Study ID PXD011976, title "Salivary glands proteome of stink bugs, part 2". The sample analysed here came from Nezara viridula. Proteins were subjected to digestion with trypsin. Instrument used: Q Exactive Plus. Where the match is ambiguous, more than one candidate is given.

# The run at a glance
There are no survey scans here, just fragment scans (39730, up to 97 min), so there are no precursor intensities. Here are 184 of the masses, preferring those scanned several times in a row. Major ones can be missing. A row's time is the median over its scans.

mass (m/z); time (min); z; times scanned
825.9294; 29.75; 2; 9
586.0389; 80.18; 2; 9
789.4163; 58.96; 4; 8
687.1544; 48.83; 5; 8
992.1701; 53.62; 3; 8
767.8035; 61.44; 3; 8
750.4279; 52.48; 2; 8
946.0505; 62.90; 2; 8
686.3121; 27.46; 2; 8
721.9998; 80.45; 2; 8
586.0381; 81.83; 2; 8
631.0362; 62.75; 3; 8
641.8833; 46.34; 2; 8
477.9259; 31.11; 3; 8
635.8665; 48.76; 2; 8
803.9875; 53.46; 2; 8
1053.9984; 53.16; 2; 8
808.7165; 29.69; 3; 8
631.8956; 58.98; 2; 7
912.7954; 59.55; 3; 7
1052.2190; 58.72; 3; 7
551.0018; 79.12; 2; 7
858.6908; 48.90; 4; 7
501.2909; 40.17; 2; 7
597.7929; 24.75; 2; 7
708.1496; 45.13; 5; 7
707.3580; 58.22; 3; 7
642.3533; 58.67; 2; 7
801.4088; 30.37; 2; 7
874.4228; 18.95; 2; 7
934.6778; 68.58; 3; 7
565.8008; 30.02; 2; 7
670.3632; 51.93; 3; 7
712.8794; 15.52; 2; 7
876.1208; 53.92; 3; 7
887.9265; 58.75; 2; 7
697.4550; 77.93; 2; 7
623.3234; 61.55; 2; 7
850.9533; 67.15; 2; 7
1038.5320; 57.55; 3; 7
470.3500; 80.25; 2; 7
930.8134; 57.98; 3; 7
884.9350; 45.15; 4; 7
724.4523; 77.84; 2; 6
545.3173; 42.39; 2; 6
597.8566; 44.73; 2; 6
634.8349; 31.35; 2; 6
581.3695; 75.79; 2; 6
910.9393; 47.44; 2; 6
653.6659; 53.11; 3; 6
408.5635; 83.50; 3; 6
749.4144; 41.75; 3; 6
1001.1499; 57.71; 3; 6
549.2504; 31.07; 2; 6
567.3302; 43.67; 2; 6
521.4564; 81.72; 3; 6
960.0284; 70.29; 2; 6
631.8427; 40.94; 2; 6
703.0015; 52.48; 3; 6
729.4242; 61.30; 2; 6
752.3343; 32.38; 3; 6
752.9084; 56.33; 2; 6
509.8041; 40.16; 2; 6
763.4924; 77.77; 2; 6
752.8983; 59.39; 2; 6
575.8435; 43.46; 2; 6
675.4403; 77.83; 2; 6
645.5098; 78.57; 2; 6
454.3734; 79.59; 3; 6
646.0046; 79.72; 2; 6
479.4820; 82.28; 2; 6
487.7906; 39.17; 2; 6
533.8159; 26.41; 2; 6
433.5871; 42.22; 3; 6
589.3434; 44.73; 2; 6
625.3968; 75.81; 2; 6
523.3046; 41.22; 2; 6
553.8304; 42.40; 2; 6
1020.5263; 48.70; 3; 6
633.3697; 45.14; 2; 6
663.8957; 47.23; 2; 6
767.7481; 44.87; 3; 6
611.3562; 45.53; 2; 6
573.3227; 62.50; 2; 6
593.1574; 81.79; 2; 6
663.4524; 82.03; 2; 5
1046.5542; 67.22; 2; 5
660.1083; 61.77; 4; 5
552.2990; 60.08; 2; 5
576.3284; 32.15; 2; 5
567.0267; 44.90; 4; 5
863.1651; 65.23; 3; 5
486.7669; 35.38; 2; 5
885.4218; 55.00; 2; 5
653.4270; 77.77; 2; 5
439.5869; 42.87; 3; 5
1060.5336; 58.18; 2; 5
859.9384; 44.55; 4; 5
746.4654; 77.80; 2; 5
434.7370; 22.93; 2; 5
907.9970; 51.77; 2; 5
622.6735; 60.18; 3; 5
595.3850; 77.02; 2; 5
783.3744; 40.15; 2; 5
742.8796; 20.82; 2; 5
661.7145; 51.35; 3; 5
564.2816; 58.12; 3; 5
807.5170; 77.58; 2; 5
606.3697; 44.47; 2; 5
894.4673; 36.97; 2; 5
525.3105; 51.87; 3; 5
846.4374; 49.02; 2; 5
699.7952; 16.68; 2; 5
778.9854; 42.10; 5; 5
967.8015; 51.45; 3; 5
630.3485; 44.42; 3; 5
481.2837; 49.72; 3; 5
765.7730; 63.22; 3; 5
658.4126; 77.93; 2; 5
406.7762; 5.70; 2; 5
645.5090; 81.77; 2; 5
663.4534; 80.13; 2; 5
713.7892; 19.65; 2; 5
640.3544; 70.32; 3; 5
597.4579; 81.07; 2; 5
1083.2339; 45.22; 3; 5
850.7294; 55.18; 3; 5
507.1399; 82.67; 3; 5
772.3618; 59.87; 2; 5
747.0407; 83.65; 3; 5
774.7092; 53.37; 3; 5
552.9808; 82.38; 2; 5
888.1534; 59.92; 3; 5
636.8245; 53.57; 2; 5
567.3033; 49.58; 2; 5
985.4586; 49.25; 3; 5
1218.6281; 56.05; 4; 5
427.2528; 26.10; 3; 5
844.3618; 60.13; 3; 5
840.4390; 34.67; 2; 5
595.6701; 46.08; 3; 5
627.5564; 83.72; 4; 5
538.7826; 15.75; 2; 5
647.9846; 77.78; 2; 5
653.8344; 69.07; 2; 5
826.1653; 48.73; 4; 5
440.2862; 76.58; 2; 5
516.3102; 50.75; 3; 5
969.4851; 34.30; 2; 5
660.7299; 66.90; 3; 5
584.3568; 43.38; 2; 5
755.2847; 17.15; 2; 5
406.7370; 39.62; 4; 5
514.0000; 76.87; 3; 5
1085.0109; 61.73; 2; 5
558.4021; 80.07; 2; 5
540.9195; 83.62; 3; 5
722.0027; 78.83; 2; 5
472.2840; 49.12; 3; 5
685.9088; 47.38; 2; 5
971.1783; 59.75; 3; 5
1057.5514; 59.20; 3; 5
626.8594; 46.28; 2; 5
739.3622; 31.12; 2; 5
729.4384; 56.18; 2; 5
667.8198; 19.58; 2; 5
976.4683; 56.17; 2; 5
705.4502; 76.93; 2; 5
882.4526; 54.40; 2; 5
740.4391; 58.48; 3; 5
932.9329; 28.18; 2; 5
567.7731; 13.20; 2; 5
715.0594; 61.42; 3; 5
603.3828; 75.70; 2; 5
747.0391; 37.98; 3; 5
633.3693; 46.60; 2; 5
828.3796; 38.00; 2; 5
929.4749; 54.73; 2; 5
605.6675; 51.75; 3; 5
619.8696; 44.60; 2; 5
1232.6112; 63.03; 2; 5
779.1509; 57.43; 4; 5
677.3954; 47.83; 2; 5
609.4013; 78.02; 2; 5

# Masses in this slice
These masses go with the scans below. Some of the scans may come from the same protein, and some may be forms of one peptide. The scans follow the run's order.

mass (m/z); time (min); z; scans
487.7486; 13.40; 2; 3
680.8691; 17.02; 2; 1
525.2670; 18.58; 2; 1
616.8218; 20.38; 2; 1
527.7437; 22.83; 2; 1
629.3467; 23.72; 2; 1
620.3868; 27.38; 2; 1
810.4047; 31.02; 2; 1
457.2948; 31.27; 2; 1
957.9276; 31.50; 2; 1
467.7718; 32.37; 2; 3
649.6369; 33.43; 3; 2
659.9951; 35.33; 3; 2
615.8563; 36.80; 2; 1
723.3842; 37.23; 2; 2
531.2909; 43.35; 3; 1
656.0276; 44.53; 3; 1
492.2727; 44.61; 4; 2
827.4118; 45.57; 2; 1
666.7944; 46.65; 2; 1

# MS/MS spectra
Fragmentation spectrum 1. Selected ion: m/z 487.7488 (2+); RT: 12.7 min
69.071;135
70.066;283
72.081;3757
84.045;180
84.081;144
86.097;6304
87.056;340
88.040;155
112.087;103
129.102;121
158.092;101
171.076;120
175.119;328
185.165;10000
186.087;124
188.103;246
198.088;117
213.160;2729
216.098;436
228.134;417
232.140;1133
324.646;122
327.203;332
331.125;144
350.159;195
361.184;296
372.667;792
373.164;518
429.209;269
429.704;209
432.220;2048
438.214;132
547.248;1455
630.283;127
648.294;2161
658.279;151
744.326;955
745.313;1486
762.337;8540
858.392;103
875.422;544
Interpreted peaks:
- 175.119: y1
- 232.140: y2
- 361.184: y3
- 432.220: y4
- 547.248: y5
- 648.294: y6
- 762.337: y7
- 213.160: b2
- 327.203: b3
- 158.092: y1-17
- 630.283: y6-18
- 744.326: y7-18
- 745.313: y7-17
- 372.667: y7-18^2+
- 185.165: a2
- 188.103: internal NT-28
- 198.088: internal NT-18
- 216.098: internal NT
- 331.125: internal NTD
- 72.081: immonium V
- 84.045: immonium E-18
- 86.097: immonium L/I
- 87.056: immonium N
- 88.040: immonium D
- 112.087: immonium R-17
Peptide: IVNTDAEGR
Probability: 70%
Also possible: VINTDAEGR (30%)
Two adjacent residues could be the other way round.

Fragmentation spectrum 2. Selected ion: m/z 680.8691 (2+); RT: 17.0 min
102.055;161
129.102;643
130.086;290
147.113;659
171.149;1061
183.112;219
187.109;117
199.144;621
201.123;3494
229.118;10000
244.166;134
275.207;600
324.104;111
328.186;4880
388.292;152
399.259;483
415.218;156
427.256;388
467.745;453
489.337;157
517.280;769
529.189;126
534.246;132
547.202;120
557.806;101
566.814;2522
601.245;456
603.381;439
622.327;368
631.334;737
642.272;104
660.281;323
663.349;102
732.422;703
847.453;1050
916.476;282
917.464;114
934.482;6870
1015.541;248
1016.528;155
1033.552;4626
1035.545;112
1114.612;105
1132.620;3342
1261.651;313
Interpreted peaks:
- 147.113: y1
- 275.207: y2
- 388.292: y3
- 489.337: y4
- 603.381: y5
- 732.422: y6
- 847.453: y7
- 934.482: y8
- 467.745: y8^2+
- 1033.552: y9
- 517.280: y9^2+
- 1132.620: y10
- 566.814: y10^2+
- 1261.651: y11
- 631.334: y11^2+
- 229.118: b2
- 328.186: b3
- 427.256: b4
- 129.102: y1-18
- 130.086: y1-17
- 916.476: y8-18
- 917.464: y8-17
- 1015.541: y9-18
- 1016.528: y9-17
- 1114.612: y10-18
- 557.806: y10-18^2+
- 622.327: y11-18^2+
- 201.123: a2
- 399.259: a4
- 171.149: internal VV-28
- 187.109: internal VS
- 199.144: internal VV
- 415.218: internal EVVS
- 102.055: immonium E
Peptide: VEVVSDENTLKK
Probability: 99%

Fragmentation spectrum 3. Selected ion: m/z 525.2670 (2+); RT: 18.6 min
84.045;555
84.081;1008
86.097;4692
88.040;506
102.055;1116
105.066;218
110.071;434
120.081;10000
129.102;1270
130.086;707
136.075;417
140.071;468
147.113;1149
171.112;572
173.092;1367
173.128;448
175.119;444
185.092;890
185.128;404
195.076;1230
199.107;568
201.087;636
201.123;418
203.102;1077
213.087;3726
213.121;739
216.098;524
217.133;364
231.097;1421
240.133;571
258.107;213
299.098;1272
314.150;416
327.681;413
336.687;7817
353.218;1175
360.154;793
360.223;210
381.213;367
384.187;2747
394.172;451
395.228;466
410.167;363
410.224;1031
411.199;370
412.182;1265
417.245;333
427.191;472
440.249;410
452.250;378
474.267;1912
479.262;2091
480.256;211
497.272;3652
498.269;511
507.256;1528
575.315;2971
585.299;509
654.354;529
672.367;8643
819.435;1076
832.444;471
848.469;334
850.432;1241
Interpreted peaks:
- 147.113: y1
- 360.223: y3
- 417.245: y4
- 474.267: y5
- 575.315: y6
- 672.367: y7
- 336.687: y7^2+
- 819.435: y8
- 410.224: y8^2+
- 231.097: b2
- 129.102: y1-18
- 130.086: y1-17
- 654.354: y7-18
- 327.681: y7-18^2+
- 213.087: b2-18
- 360.154: b3-18
- 102.055: a1
- 203.102: a2
- 171.112: internal PT-28
- 199.107: internal PT
- 216.098: internal TGG
- 427.191: internal PTGGN
- 84.045: immonium E-18
- 84.081: immonium K-17
- 120.081: immonium F
Peptide: ETFPTGGNVK
Probability: 99%

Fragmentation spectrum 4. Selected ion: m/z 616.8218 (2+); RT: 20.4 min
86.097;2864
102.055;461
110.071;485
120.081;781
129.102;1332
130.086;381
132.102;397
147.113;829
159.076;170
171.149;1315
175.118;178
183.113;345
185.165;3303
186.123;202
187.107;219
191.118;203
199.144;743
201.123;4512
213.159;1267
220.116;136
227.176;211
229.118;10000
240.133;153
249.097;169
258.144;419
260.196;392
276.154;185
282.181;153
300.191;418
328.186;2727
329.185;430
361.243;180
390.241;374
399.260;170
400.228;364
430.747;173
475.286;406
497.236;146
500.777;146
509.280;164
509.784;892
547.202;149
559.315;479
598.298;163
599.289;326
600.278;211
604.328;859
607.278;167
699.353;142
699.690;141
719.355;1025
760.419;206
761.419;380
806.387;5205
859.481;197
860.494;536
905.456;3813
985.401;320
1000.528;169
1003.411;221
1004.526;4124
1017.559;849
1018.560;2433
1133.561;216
Compared with scan 2, the neutral mass is about 128.09 Da lighter. Recurring here: that scan's b2, b3 and y1. Shifted by that mass: that scan's y3 to 260.196 (y2 here), y4 to 361.243 (y3 here), y5 to 475.286 (y4 here), y6 to 604.328 (y5 here), y7 to 719.355 (y6 here).
Interpreted peaks:
- 147.113: y1
- 260.196: y2
- 361.243: y3
- 475.286: y4
- 604.328: y5
- 719.355: y6
- 806.387: y7
- 905.456: y8
- 1004.526: y9
- 1133.561: y10
- 229.118: b2
- 328.186: b3
- 129.102: y1-18
- 130.086: y1-17
- 201.123: a2
- 300.191: a3
- 171.149: internal VV-28
- 187.107: internal VS
- 199.144: internal VV
- 86.097: immonium L/I
- 102.055: immonium E
Peptide: VEVVSDENTLK
Probability: 99%

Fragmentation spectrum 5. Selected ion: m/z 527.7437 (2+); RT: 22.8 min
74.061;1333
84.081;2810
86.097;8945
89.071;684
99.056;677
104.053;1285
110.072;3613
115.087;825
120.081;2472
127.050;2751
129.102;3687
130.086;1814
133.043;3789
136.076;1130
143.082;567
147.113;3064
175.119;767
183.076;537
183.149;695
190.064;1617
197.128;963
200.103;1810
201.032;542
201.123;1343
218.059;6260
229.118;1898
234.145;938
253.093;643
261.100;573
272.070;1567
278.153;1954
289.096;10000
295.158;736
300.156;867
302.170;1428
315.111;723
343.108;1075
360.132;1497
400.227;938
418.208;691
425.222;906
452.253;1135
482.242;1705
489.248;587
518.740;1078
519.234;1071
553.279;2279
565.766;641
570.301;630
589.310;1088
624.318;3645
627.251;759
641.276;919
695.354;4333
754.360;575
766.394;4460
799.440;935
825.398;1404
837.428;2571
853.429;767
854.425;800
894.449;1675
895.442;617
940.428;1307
Interpreted peaks:
- 147.113: y1
- 278.153: y2
- 425.222: y3
- 482.242: y4
- 553.279: y5
- 624.318: y6
- 695.354: y7
- 766.394: y8
- 837.428: y9
- 894.449: y10
- 218.059: b2
- 289.096: b3
- 360.132: b4
- 129.102: y1-18
- 130.086: y1-17
- 133.043: a1
- 190.064: a2
- 261.100: a3
- 518.740: prec-18^2+
- 519.234: prec-17^2+
- 115.087: internal AA-28
- 143.082: internal AA
- 200.103: internal GAA
- 84.081: immonium K-17
- 104.053: immonium M
- 120.081: immonium F
Peptide: C[Carbamidomethyl]GAAAAAGFMK
Probability: 99%

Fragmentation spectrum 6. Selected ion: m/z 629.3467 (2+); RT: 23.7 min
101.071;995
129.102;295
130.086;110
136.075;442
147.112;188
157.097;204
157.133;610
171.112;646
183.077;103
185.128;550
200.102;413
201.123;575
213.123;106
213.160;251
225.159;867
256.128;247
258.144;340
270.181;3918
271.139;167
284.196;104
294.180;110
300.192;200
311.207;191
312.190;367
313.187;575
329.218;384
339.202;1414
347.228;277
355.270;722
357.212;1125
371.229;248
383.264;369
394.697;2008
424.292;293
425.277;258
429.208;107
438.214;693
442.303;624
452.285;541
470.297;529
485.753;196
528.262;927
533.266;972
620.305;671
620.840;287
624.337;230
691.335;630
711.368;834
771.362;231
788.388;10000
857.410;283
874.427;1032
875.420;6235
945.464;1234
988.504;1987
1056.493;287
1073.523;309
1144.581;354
Interpreted peaks:
- 533.266: y5
- 691.335: y7
- 788.388: y8
- 394.697: y8^2+
- 875.420: y9
- 438.214: y9^2+
- 988.504: y10
- 171.112: b2
- 270.181: b3
- 383.264: b4
- 470.297: b5
- 771.362: y8-17
- 857.410: y9-18
- 429.208: y9-18^2+
- 485.753: y10-18^2+
- 452.285: b5-18
- 355.270: a4
- 442.303: a5
- 129.102: internal GV-28
- 157.097: internal GV
- 201.123: internal LS
- 213.160: internal VL
- 256.128: internal SPA
- 300.192: internal VLS
- 357.212: internal GVLS
Peptide: LGVLSPASPSSSR
Probability: 99%
Further peaks fit a co-eluting peptide: LAQAYSNYSIK, 2+, precursor 629.33. Ions: y1 147.112, b2 185.128, b3 313.187, y3 347.228, y5 624.337, y6 711.368, y7 874.427, y8 945.464, y9 1073.523

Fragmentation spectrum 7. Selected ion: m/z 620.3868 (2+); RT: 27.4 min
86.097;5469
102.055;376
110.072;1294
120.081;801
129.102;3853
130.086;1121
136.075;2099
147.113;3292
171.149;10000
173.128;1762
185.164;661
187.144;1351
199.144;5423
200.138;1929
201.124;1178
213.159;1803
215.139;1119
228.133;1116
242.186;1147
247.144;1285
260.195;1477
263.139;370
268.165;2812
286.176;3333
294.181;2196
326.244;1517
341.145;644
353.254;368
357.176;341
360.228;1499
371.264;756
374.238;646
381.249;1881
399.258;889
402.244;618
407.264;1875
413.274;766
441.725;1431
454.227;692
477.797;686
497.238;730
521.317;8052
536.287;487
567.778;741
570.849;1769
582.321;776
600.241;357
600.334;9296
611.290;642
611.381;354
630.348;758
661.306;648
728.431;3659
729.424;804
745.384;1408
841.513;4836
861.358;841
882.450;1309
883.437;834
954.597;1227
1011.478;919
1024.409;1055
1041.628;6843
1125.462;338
Interpreted peaks:
- 147.113: y1
- 260.195: y2
- 374.238: y3
- 600.334: y5
- 728.431: y6
- 841.513: y7
- 954.597: y8
- 477.797: y8^2+
- 1041.628: y9
- 521.317: y9^2+
- 570.849: y10^2+
- 199.144: b2
- 286.176: b3
- 399.258: b4
- 129.102: y1-18
- 130.086: y1-17
- 242.186: y2-18
- 582.321: y5-18
- 268.165: b3-18
- 381.249: b4-18
- 171.149: a2
- 371.264: a4
- 611.381: prec-18^2+
- 173.128: internal SI-28
- 201.124: internal SI
- 341.145: internal PEN
- 413.274: internal VSIL
- 454.227: internal PENL
- 86.097: immonium L/I
- 102.055: immonium E
Peptide: VVSILKPENLK
Probability: 99%
Further peaks fit a co-eluting peptide: NLEHDLDNLR, 2+, precursor 619.81. Ions: b2 228.133, b3 357.176, y3 402.244, y6 745.384, y8 1011.478

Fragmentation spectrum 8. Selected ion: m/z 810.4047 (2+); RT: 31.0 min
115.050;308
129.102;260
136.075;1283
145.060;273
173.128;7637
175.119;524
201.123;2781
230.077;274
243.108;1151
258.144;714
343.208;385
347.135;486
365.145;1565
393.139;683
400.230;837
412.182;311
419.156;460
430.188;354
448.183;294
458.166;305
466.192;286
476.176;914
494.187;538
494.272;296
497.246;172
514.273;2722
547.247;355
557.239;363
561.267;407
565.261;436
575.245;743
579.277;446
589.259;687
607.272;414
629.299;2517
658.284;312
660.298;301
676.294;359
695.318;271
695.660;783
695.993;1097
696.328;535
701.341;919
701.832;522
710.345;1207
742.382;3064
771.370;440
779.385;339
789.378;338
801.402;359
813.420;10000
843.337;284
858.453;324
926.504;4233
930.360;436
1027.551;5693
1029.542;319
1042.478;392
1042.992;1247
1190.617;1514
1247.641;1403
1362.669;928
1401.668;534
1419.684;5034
Interpreted peaks:
- 175.119: y1
- 343.208: y3
- 400.230: y4
- 514.273: y5
- 629.299: y6
- 742.382: y7
- 813.420: y8
- 926.504: y9
- 1027.551: y10
- 1190.617: y11
- 1247.641: y12
- 1362.669: y13
- 1419.684: y14
- 710.345: y14^2+
- 201.123: b2
- 258.144: b3
- 430.188: b5
- 497.246: y5-17
- 1401.668: y14-18
- 701.341: y14-18^2+
- 701.832: y14-17^2+
- 412.182: b5-18
- 575.245: b6-18
- 676.294: b7-18
- 789.378: b8-18
- 173.128: a2
- 801.402: prec-18^2+
- 230.077: internal DN
- 393.139: internal GN[Deamidated]GY
- 136.075: immonium Y
Peptide: TVGN[Deamidated]GYTIALDNGPAR
Probability: 99%

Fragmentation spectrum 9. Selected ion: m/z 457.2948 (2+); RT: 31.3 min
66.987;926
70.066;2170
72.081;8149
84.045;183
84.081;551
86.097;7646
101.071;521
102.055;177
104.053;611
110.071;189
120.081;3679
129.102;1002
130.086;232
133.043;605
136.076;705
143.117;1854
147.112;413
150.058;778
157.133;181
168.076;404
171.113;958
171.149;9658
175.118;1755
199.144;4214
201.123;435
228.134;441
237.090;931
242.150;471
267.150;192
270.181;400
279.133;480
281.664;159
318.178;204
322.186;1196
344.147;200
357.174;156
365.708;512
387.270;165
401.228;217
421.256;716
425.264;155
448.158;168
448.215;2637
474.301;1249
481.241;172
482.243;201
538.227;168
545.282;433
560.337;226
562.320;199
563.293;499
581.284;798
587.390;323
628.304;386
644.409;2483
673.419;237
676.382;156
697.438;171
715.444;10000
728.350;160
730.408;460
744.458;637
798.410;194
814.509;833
Interpreted peaks:
- 175.118: y1
- 387.270: y3
- 474.301: y4
- 587.390: y5
- 644.409: y6
- 715.444: y7
- 814.509: y8
- 199.144: b2
- 270.181: b3
- 697.438: y7-18
- 171.149: a2
- 143.117: internal VA-28
- 171.113: internal VA
- 201.123: internal LS
- 228.134: internal VAG
- 242.150: internal AGL
- 72.081: immonium V
- 86.097: immonium L/I
Peptide: VVAGLSLVR
Probability: 99%

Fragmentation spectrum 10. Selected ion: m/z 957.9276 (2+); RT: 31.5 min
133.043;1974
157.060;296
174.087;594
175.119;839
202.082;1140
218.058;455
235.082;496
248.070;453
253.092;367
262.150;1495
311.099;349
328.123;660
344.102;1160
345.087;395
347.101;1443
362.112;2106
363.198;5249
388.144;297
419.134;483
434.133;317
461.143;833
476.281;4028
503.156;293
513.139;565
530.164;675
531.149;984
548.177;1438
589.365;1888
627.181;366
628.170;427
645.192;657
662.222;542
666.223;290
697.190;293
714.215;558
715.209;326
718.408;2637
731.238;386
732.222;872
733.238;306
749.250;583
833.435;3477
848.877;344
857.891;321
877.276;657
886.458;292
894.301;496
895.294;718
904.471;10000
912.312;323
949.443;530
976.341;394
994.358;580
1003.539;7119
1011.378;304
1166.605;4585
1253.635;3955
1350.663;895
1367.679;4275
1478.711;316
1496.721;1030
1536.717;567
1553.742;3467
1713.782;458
Interpreted peaks:
- 175.119: y1
- 262.150: y2
- 363.198: y3
- 476.281: y4
- 589.365: y5
- 718.408: y6
- 833.435: y7
- 904.471: y8
- 1003.539: y9
- 1166.605: y10
- 1253.635: y11
- 1367.679: y12
- 1496.721: y13
- 1553.742: y14
- 1713.782: y15
- 202.082: b2
- 362.112: b3
- 419.134: b4
- 548.177: b5
- 662.222: b6
- 749.250: b7
- 912.312: b8
- 1011.378: b9
- 886.458: y8-18
- 1350.663: y12-17
- 1478.711: y13-18
- 1536.717: y14-17
- 848.877: y15-17^2+
- 344.102: b3-18
- 345.087: b3-17
- 530.164: b5-18
- 531.149: b5-17
- 645.192: b6-17
- 731.238: b7-18
- 732.222: b7-17
- 894.301: b8-18
- 895.294: b8-17
- 994.358: b9-17
- 174.087: a2
- 218.058: internal C[Carbamidomethyl]G
- 248.070: internal SC[Carbamidomethyl]
- 347.101: internal C[Carbamidomethyl]GE
- 388.144: internal GENS
- 434.133: internal SC[Carbamidomethyl]GE
- 461.143: internal C[Carbamidomethyl]GEN
- 133.043: immonium C(cam)
Peptide: NSC[Carbamidomethyl]GENSYVADEIITSR
Probability: 99%

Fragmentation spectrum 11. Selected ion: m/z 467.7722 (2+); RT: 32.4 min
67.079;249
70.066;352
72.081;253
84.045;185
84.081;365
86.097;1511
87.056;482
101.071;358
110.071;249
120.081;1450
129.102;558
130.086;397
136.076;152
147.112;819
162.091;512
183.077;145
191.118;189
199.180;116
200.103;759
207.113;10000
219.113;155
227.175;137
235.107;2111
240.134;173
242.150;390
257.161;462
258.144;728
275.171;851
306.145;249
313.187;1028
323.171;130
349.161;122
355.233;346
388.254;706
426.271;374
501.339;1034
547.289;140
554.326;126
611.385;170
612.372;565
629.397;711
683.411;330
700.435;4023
Interpreted peaks:
- 147.112: y1
- 275.171: y2
- 388.254: y3
- 501.339: y4
- 629.397: y5
- 700.435: y6
- 235.107: b2
- 306.145: b3
- 547.289: b5
- 129.102: y1-18
- 130.086: y1-17
- 257.161: y2-18
- 258.144: y2-17
- 612.372: y5-17
- 683.411: y6-17
- 207.113: a2
- 191.118: internal FA-28
- 199.180: internal LL-28
- 200.103: internal AQ
- 219.113: internal FA
- 227.175: internal LL
- 242.150: internal QL
- 313.187: internal AQL
- 355.233: internal QLL
- 426.271: internal AQLL
- 84.045: immonium Q-17
- 84.081: immonium K-17
- 86.097: immonium L/I
- 101.071: immonium Q
- 120.081: immonium F
Peptide: SFAQLLQK
Probability: 99%

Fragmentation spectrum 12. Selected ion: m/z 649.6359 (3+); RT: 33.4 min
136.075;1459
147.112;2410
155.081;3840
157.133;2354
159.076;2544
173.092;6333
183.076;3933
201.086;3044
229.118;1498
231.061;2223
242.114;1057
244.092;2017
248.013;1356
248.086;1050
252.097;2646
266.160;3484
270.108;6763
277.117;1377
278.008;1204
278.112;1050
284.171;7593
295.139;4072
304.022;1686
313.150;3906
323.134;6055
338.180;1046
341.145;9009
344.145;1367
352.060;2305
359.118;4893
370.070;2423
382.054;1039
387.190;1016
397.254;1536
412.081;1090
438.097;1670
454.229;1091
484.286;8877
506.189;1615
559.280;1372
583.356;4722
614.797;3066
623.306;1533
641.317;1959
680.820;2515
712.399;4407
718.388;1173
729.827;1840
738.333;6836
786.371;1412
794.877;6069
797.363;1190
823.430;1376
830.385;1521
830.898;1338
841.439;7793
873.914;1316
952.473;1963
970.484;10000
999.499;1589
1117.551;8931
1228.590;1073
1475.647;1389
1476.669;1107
Interpreted peaks:
- 147.112: y1
- 284.171: y2
- 397.254: y3
- 484.286: y4
- 583.356: y5
- 712.399: y6
- 841.439: y7
- 970.484: y8
- 1117.551: y9
- 559.280: y9^2+
- 623.306: y10^2+
- 680.820: y11^2+
- 1475.647: y12
- 738.333: y12^2+
- 794.877: y13^2+
- 873.914: y15^2+
- 201.086: b2
- 266.160: y2-18
- 823.430: y7-18
- 952.473: y8-18
- 1228.590: y10-17
- 614.797: y10-17^2+
- 729.827: y12-17^2+
- 786.371: y13-17^2+
- 183.076: b2-18
- 270.108: b3-18
- 341.145: b4-18
- 454.229: b5-18
- 173.092: a2
- 159.076: internal AS
- 229.118: internal LD
- 231.061: internal DD
- 244.092: internal DQ
- 277.117: internal FE
- 338.180: internal SIH
- 344.145: internal LDD
- 359.118: internal DDQ
- 506.189: internal DDQF
Peptide: EASALDDQFEEEVSIHK
Probability: 99%

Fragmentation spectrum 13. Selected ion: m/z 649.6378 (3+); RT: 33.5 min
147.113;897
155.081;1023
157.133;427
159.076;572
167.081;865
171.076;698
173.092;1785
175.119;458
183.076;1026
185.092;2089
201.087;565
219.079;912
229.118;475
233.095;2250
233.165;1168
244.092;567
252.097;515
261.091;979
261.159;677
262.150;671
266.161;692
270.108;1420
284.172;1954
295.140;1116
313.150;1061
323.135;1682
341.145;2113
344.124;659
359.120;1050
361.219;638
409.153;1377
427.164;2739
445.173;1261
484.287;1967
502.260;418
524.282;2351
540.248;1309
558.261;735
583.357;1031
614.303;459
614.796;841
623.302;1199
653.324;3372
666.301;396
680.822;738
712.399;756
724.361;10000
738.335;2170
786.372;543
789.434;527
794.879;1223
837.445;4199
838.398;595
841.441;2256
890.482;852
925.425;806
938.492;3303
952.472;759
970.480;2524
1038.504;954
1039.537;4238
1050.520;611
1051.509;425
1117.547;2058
Same precursor as scan 12 and at about the same time. The peaks in common include that scan's y5, y6, y7, y8, y9, y11^2+, y12^2+ and y13^2+.
Interpreted peaks:
- 147.113: y1
- 284.172: y2
- 484.287: y4
- 583.357: y5
- 712.399: y6
- 841.441: y7
- 970.480: y8
- 1117.547: y9
- 680.822: y11^2+
- 738.335: y12^2+
- 794.879: y13^2+
- 201.087: b2
- 266.161: y2-18
- 952.472: y8-18
- 614.303: y10-18^2+
- 614.796: y10-17^2+
- 183.076: b2-18
- 270.108: b3-18
- 341.145: b4-18
- 173.092: a2
- 359.120: internal DDQ
Peptide: EASALDDQFEEEVSIHK
Probability: 99%

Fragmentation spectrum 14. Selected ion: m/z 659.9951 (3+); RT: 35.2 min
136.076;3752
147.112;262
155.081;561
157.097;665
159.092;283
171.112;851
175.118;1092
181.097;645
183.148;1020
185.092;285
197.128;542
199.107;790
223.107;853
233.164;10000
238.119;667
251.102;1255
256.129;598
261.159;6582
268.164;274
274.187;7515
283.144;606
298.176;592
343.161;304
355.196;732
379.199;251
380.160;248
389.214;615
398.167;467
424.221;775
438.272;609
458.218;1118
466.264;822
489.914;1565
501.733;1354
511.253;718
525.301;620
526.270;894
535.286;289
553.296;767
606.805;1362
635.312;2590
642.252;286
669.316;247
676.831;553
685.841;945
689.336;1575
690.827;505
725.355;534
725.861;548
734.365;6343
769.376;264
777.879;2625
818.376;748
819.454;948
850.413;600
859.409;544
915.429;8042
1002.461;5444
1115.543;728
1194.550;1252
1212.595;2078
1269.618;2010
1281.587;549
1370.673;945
Interpreted peaks:
- 175.118: y1
- 274.187: y2
- 389.214: y3
- 526.270: y4
- 689.336: y5
- 818.376: y6
- 915.429: y7
- 458.218: y7^2+
- 1002.461: y8
- 501.733: y8^2+
- 1115.543: y9
- 1212.595: y10
- 606.805: y10^2+
- 1269.618: y11
- 635.312: y11^2+
- 1370.673: y12
- 685.841: y12^2+
- 734.365: y13^2+
- 777.879: y14^2+
- 859.409: y15^2+
- 261.159: b2
- 424.221: b3
- 511.253: b4
- 676.831: y12-18^2+
- 725.355: y13-18^2+
- 850.413: y15-18^2+
- 233.164: a2
- 155.081: internal GP
- 157.097: internal SP-28
- 171.112: internal PT-28
- 181.097: internal PT-18
- 185.092: internal SP
- 199.107: internal PT
- 223.107: internal YS-28
- 238.119: internal PTG-18
- 251.102: internal YS
- 256.129: internal PTG
- 268.164: internal GPI
- 298.176: internal PIS
- 343.161: internal SPTG
- 355.196: internal GPIS
- 380.160: internal FYS-18
- 398.167: internal FYS
- 466.264: internal PTGPI
- 553.296: internal PTGPIS
- 642.252: internal PEYHD
- 136.076: immonium Y
- 725.861: y13-18^2+ iso1
Peptide: LFYSPTGPISPEYHDVR
Probability: 99%

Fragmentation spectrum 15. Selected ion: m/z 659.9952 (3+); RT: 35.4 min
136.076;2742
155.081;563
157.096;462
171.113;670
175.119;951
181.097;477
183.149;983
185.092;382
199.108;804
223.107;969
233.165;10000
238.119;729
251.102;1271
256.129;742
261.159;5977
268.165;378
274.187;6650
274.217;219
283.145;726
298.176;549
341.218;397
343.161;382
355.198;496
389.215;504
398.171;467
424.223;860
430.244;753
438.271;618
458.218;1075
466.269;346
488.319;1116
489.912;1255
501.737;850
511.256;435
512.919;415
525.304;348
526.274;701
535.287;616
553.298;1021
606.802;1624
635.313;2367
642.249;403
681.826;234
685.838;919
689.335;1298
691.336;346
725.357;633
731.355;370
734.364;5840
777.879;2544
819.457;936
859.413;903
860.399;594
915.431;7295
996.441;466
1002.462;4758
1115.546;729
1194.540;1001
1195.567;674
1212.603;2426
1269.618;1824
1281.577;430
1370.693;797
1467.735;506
Same precursor as scan 14 and at about the same time. The peaks in common include that scan's y10, y10^2+, y11, y11^2+, y12^2+, y13^2+, y14^2+ and y15^2+.
Interpreted peaks:
- 175.119: y1
- 274.187: y2
- 389.215: y3
- 526.274: y4
- 689.335: y5
- 915.431: y7
- 458.218: y7^2+
- 1002.462: y8
- 501.737: y8^2+
- 1115.546: y9
- 1212.603: y10
- 606.802: y10^2+
- 1269.618: y11
- 635.313: y11^2+
- 685.838: y12^2+
- 1467.735: y13
- 734.364: y13^2+
- 777.879: y14^2+
- 859.413: y15^2+
- 261.159: b2
- 424.223: b3
- 511.256: b4
- 1195.567: y10-17
- 725.357: y13-18^2+
- 233.165: a2
- 155.081: internal GP
- 157.096: internal SP-28
- 171.113: internal PT-28
- 181.097: internal PT-18
- 185.092: internal SP
- 199.108: internal PT
- 223.107: internal YS-28
- 238.119: internal PTG-18
- 251.102: internal YS
- 256.129: internal PTG
- 268.165: internal GPI
- 298.176: internal PIS
- 343.161: internal SPTG
- 355.198: internal GPIS
- 398.171: internal FYS
- 466.269: internal PTGPI
- 553.298: internal PTGPIS
- 642.249: internal PEYHD
- 136.076: immonium Y
Peptide: LFYSPTGPISPEYHDVR
Probability: 99%

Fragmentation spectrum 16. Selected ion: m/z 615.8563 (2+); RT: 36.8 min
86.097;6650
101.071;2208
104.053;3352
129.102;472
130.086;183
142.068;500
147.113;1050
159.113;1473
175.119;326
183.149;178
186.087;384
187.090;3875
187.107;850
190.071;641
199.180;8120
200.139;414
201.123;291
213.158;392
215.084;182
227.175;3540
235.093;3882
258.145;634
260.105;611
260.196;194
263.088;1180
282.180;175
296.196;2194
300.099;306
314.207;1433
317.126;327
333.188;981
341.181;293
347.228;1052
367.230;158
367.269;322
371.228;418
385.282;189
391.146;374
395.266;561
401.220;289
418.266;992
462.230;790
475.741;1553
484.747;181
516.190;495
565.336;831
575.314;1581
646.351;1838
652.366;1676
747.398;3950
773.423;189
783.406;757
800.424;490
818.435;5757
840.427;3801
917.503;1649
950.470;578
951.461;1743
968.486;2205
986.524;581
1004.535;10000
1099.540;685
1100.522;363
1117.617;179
Interpreted peaks:
- 175.119: y1
- 333.188: y3
- 462.230: y4
- 575.314: y5
- 646.351: y6
- 747.398: y7
- 818.435: y8
- 917.503: y9
- 1004.535: y10
- 1117.617: y11
- 227.175: b2
- 314.207: b3
- 800.424: y8-18
- 986.524: y10-18
- 296.196: b3-18
- 395.266: b4-18
- 199.180: a2
- 159.113: internal SV-28
- 187.107: internal SV
- 201.123: internal IS
- 258.145: internal SVA
- 371.228: internal ISVA
- 86.097: immonium L/I
Peptide: LISVATALETGR
Probability: 99%
Further peaks fit a co-eluting peptide: MMQGMSFASLK, 2+, precursor 615.79. Ions: y1 147.113, y2 260.196, b2 263.088, y3 347.228, b3 391.146, y4 418.266, y5 565.336, y6 652.366, y7 783.406, y8 840.427, y9 968.486

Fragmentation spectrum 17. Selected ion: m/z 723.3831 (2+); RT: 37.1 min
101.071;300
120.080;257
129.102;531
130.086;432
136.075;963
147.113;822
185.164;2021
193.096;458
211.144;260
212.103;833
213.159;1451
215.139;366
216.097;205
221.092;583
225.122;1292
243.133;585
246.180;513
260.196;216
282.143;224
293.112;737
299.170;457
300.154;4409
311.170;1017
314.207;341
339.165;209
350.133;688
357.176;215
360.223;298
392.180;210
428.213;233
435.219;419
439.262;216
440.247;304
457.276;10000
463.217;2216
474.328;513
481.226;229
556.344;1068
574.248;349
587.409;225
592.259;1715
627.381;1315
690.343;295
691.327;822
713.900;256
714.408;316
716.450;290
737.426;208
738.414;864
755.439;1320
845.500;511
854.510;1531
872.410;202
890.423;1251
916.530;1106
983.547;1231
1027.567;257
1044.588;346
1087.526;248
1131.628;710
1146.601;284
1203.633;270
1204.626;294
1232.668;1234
Interpreted peaks:
- 147.113: y1
- 246.180: y2
- 360.223: y3
- 457.276: y4
- 556.344: y5
- 627.381: y6
- 755.439: y7
- 854.510: y8
- 983.547: y9
- 1203.633: y11
- 243.133: b2
- 300.154: b3
- 463.217: b4
- 592.259: b5
- 691.327: b6
- 890.423: b8
- 129.102: y1-18
- 130.086: y1-17
- 439.262: y4-18
- 440.247: y4-17
- 738.414: y7-17
- 225.122: b2-18
- 282.143: b3-18
- 574.248: b5-18
- 872.410: b8-18
- 215.139: a2
- 193.096: internal GY-28
- 212.103: internal PN
- 221.092: internal GY
- 293.112: internal YE
- 299.170: internal VQA
- 311.170: internal VPN
- 339.165: internal EVQ-18
- 350.133: internal GYE
- 357.176: internal EVQ
- 392.180: internal YEV
- 428.213: internal EVQA
- 101.071: immonium Q
- 136.075: immonium Y
- 1204.626: y11 iso1
Peptide: [Acetyl]-SLGYEVQAVPNVK
Probability: 99%
Further peaks fit a co-eluting peptide: VLTSQAEEITLLK, 2+, precursor 722.92. Ions: b2 213.159, y2 260.196, b3 314.207, y4 474.328, y5 587.409, y6 716.450, y7 845.500, y8 916.530, y9 1044.588, y10 1131.628, y11 1232.668

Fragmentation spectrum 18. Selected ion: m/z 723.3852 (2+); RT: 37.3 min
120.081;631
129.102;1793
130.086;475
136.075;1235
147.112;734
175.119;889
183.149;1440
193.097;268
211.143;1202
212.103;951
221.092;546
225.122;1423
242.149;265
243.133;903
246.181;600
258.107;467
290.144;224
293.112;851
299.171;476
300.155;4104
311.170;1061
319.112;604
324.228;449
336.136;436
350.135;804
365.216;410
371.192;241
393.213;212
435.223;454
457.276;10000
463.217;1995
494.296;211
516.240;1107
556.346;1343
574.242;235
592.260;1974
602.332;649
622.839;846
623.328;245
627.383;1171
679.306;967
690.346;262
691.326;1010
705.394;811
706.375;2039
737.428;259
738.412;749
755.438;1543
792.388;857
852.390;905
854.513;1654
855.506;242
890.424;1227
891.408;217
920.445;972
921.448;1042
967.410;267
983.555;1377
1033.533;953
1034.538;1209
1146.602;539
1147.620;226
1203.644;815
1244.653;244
The same precursor as scan 17 and at about the same time. Recurring here: scan 17's y2, y4, y5, y6, y7, y8, y9 and y11.
Interpreted peaks:
- 147.112: y1
- 246.181: y2
- 457.276: y4
- 556.346: y5
- 627.383: y6
- 755.438: y7
- 854.513: y8
- 983.555: y9
- 1146.602: y10
- 1203.644: y11
- 602.332: y11^2+
- 243.133: b2
- 300.155: b3
- 463.217: b4
- 592.260: b5
- 691.326: b6
- 890.424: b8
- 129.102: y1-18
- 130.086: y1-17
- 738.412: y7-17
- 225.122: b2-18
- 574.242: b5-18
- 435.223: a4
- 193.097: internal GY-28
- 212.103: internal PN
- 221.092: internal GY
- 293.112: internal YE
- 299.171: internal VQA
- 311.170: internal VPN
- 350.135: internal GYE
- 136.075: immonium Y
Peptide: [Acetyl]-SLGYEVQAVPNVK
Probability: 99%
Further peaks fit a co-eluting peptide: EAPIIQLYPEDR, 2+, precursor 722.38. Ions: y1 175.119, y2 290.144, y4 516.240, y5 679.306, y6 792.388, y7 920.445, y8 1033.533

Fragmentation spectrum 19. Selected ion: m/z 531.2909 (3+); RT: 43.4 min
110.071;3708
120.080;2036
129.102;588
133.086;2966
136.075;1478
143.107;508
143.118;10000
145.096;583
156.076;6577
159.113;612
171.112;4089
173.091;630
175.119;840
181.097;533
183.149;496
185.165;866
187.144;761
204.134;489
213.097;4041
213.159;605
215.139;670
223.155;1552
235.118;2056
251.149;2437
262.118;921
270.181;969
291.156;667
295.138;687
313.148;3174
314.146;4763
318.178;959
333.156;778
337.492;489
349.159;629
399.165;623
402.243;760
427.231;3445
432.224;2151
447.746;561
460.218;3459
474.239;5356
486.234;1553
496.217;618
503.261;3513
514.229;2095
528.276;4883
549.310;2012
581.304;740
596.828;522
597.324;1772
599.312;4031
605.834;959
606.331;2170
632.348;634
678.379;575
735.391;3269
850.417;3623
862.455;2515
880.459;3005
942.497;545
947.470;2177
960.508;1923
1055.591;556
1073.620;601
Interpreted peaks:
- 156.076: y1
- 213.097: y2
- 314.146: y3
- 427.231: y4
- 528.276: y5
- 599.312: y6
- 960.508: y9
- 605.834: y11^2+
- 171.112: b2
- 632.348: b6
- 880.459: b8
- 581.304: y6-18
- 291.156: y6-18^2+
- 942.497: y9-18
- 1055.591: y10-18
- 596.828: y11-18^2+
- 862.455: b8-18
- 432.224: b8-17^2+
- 143.118: a2
- 145.096: internal AT-28
- 173.091: internal AT
- 187.144: internal TI-28
- 215.139: internal TI
- 223.155: internal HL-28
- 235.118: internal PH
- 251.149: internal HL
- 349.159: internal NPH
- 110.071: immonium H
- 120.080: immonium F
Peptide: AVNPHLFTIATLTGH
Probability: 99%

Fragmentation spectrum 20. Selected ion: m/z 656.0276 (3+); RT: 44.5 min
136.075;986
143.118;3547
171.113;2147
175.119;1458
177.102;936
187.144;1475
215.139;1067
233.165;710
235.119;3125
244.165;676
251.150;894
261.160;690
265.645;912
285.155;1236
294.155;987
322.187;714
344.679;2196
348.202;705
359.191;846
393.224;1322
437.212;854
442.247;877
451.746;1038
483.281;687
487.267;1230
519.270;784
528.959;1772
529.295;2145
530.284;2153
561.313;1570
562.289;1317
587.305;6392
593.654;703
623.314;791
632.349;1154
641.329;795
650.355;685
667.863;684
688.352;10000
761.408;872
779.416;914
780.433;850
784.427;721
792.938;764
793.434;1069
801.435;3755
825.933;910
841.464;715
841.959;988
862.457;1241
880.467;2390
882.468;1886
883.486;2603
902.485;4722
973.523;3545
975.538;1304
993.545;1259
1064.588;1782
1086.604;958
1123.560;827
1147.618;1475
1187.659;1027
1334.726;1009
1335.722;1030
Against scan 19, this peptide measures about 374.21 Da heavier. Shared peaks include scan 19's b2, b6 and b8. Moved by the same mass: scan 19's y1 to 530.284 (y4 here), y2 to 587.305 (y5 here), y3 to 688.352 (y6 here), y4 to 801.435 (y7 here), y5 to 902.485 (y8 here).
Interpreted peaks:
- 175.119: y1
- 322.187: y2
- 393.224: y3
- 530.284: y4
- 265.645: y4^2+
- 587.305: y5
- 294.155: y5^2+
- 688.352: y6
- 344.679: y6^2+
- 801.435: y7
- 902.485: y8
- 451.746: y8^2+
- 973.523: y9
- 487.267: y9^2+
- 1086.604: y10
- 1187.659: y11
- 1334.726: y12
- 667.863: y12^2+
- 792.938: y14^2+
- 841.464: y15^2+
- 561.313: y15^3+
- 171.113: b2
- 285.155: b3
- 519.270: b5
- 632.349: b6
- 779.416: b7
- 880.467: b8
- 993.545: b9
- 1064.588: b10
- 784.427: y14-17^2+
- 761.408: b7-18
- 862.457: b8-18
- 975.538: b9-18
- 1147.618: b11-18
- 143.118: a2
- 650.355: prec-17^3+
- 187.144: internal TI-28
- 215.139: internal TI
- 233.165: internal LF-28
- 235.119: internal PH
- 251.150: internal HL
- 261.160: internal LF
- 348.202: internal PHL
- 793.434: y14^2+ iso1
- 841.959: y15^2+ iso1
- 1335.722: y12 iso1
Peptide: AVNPHLFTIATLTGHAFR
Probability: 99%

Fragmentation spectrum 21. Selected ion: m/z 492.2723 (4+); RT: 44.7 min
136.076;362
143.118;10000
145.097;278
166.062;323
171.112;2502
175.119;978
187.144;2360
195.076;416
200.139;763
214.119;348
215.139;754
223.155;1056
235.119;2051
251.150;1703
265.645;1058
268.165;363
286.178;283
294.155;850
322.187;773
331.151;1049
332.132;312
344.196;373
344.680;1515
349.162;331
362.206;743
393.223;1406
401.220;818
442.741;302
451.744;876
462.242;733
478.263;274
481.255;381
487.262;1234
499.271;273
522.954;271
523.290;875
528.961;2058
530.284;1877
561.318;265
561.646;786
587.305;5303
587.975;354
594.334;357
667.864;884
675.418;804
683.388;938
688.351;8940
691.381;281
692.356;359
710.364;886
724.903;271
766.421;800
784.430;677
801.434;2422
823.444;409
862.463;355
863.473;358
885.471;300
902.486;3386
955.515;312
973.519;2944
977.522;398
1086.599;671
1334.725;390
The same neutral mass as scan 20, in a different charge state and at about the same time. The peaks in common include scan 20's y7, y8, y8^2+, y9, y9^2+, y10, y12 and y12^2+.
Interpreted peaks:
- 175.119: y1
- 322.187: y2
- 393.223: y3
- 530.284: y4
- 265.645: y4^2+
- 587.305: y5
- 294.155: y5^2+
- 688.351: y6
- 344.680: y6^2+
- 801.434: y7
- 401.220: y7^2+
- 902.486: y8
- 451.744: y8^2+
- 973.519: y9
- 487.262: y9^2+
- 1086.599: y10
- 594.334: y11^2+
- 1334.725: y12
- 667.864: y12^2+
- 528.961: y14^3+
- 171.112: b2
- 442.741: y8-18^2+
- 955.515: y9-18
- 478.263: y9-18^2+
- 784.430: y14-17^2+
- 862.463: b8-18
- 143.118: a2
- 187.144: internal TI-28
- 214.119: internal VN
- 215.139: internal TI
- 223.155: internal HL-28
- 235.119: internal PH
- 251.150: internal HL
- 268.165: internal TIA-18
- 286.178: internal TIA
- 344.196: internal LFT-18
- 349.162: internal NPH
- 362.206: internal LFT
- 462.242: internal NPHL
- 863.473: b8-18 iso1
Peptide: AVNPHLFTIATLTGHAFR
Probability: 99%

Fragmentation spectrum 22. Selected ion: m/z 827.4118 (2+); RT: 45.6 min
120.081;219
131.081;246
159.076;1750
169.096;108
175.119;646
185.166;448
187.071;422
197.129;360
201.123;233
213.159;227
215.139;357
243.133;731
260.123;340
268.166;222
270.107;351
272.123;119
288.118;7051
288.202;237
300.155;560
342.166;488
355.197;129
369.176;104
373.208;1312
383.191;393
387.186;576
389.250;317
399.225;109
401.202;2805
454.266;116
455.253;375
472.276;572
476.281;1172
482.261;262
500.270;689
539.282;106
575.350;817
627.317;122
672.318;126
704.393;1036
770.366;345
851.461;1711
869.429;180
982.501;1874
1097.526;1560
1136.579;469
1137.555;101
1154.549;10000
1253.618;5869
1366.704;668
Interpreted peaks:
- 175.119: y1
- 288.202: y2
- 389.250: y3
- 476.281: y4
- 575.350: y5
- 704.393: y6
- 851.461: y7
- 982.501: y8
- 1097.526: y9
- 1154.549: y10
- 1253.618: y11
- 627.317: y11^2+
- 1366.704: y12
- 159.076: b2
- 288.118: b3
- 401.202: b4
- 500.270: b5
- 672.318: b7
- 270.107: b3-18
- 383.191: b4-18
- 482.261: b5-18
- 539.282: b6-18
- 131.081: a2
- 260.123: a3
- 373.208: a4
- 472.276: a5
- 185.166: internal IV-28
- 187.071: internal GE
- 197.129: internal TI-18
- 213.159: internal IV
- 215.139: internal TI
- 243.133: internal EI
- 272.123: internal VGD
- 300.155: internal GEI
- 399.225: internal GEIV
- 120.081: immonium F
Peptide: TGEIVGDMFEVSTIR
Probability: 99%

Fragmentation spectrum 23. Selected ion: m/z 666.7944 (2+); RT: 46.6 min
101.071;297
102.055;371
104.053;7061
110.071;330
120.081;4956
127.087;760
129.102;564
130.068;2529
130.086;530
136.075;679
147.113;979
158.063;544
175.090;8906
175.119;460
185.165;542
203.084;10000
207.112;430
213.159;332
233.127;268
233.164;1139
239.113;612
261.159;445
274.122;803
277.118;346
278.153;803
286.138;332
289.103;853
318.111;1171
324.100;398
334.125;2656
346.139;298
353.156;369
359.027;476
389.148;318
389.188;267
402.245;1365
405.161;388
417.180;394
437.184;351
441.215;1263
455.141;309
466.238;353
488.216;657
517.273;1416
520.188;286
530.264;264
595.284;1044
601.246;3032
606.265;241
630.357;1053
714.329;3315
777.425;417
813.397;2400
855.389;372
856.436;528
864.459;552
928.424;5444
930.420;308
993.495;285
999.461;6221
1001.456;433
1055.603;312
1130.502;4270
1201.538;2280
Interpreted peaks:
- 147.113: y1
- 278.153: y2
- 441.215: y3
- 601.246: y4
- 714.329: y5
- 813.397: y6
- 928.424: y7
- 999.461: y8
- 1130.502: y9
- 1201.538: y10
- 203.084: b2
- 334.125: b3
- 405.161: b4
- 520.188: b5
- 129.102: y1-18
- 130.086: y1-17
- 175.090: a2
- 185.165: internal VL-28
- 213.159: internal VL
- 274.122: internal LC[Carbamidomethyl]
- 286.138: internal ADV
- 318.111: internal MAD
- 324.100: internal C[Carbamidomethyl]Y
- 389.148: internal AMAD
- 417.180: internal MADV
- 437.184: internal LC[Carbamidomethyl]Y
- 455.141: internal C[Carbamidomethyl]YM
- 488.216: internal DVLC[Carbamidomethyl]
- 104.053: immonium M
- 136.075: immonium Y
Peptide: MAMADVLC[Carbamidomethyl]YMK
Probability: 99%

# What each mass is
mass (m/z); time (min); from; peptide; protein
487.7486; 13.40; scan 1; IVNTDAEGR (uncertain); Cytosol aminopeptidase domain-containing protein (A0A9P0H0V7), if the peptide is right
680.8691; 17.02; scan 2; VEVVSDENTLKK; Cytosol aminopeptidase domain-containing protein (A0A9P0H0V7)
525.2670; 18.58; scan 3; ETFPTGGNVK; Cytosol aminopeptidase domain-containing protein (A0A9P0H0V7)
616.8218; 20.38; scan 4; VEVVSDENTLK; Cytosol aminopeptidase domain-containing protein (A0A9P0H0V7)
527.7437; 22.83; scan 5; C[Carbamidomethyl]GAAAAAGFMK; Cytosol aminopeptidase domain-containing protein (A0A9P0H0V7)
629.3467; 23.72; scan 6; LGVLSPASPSSSR; Cytosol aminopeptidase domain-containing protein (A0A9P0H0V7)
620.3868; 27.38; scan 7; VVSILKPENLK; Cytosol aminopeptidase domain-containing protein (A0A9P0H0V7)
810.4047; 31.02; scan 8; TVGN[Deamidated]GYTIALDNGPAR; Cytosol aminopeptidase domain-containing protein (A0A9P0H0V7)
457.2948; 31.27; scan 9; VVAGLSLVR; Cytosol aminopeptidase domain-containing protein (A0A9P0H0V7)
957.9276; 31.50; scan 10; NSC[Carbamidomethyl]GENSYVADEIITSR; Cytosol aminopeptidase domain-containing protein (A0A9P0H0V7)
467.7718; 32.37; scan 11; SFAQLLQK; Cytosol aminopeptidase domain-containing protein (A0A9P0H0V7)
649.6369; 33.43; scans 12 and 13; EASALDDQFEEEVSIHK; Cytosol aminopeptidase domain-containing protein (A0A9P0H0V7)
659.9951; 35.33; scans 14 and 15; LFYSPTGPISPEYHDVR; Cytosol aminopeptidase domain-containing protein (A0A9P0H0V7)
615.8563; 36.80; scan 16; LISVATALETGR; Cytosol aminopeptidase domain-containing protein (A0A9P0H0V7)
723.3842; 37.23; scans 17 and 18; [Acetyl]-SLGYEVQAVPNVK; Cytosol aminopeptidase domain-containing protein (A0A9P0H0V7)
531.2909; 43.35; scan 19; AVNPHLFTIATLTGH; Cytosol aminopeptidase domain-containing protein (A0A9P0H0V7)
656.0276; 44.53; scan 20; AVNPHLFTIATLTGHAFR; Cytosol aminopeptidase domain-containing protein (A0A9P0H0V7)
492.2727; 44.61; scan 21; AVNPHLFTIATLTGHAFR; Cytosol aminopeptidase domain-containing protein (A0A9P0H0V7)
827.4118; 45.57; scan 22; TGEIVGDMFEVSTIR; Cytosol aminopeptidase domain-containing protein (A0A9P0H0V7)
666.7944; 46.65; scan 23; MAMADVLC[Carbamidomethyl]YMK; Cytosol aminopeptidase domain-containing protein (A0A9P0H0V7)

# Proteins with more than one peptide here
- Scans 2, 3, 4, 5, 6, 7, 8, 9, 10, 11, 12, 13, 14, 15, 16, 17, 18, 19, 20, 21, 22 and 23: 18 peptides of Cytosol aminopeptidase domain-containing protein (NEZAVI_LOCUS5219, A0A9P0H0V7). These scans cover residues 2-14, 44-60, 68-84, 150-174, 199-220, 286-333, 349-359, 365-398 and 401-423 of its 514 residues. Scan 1 may belong here too.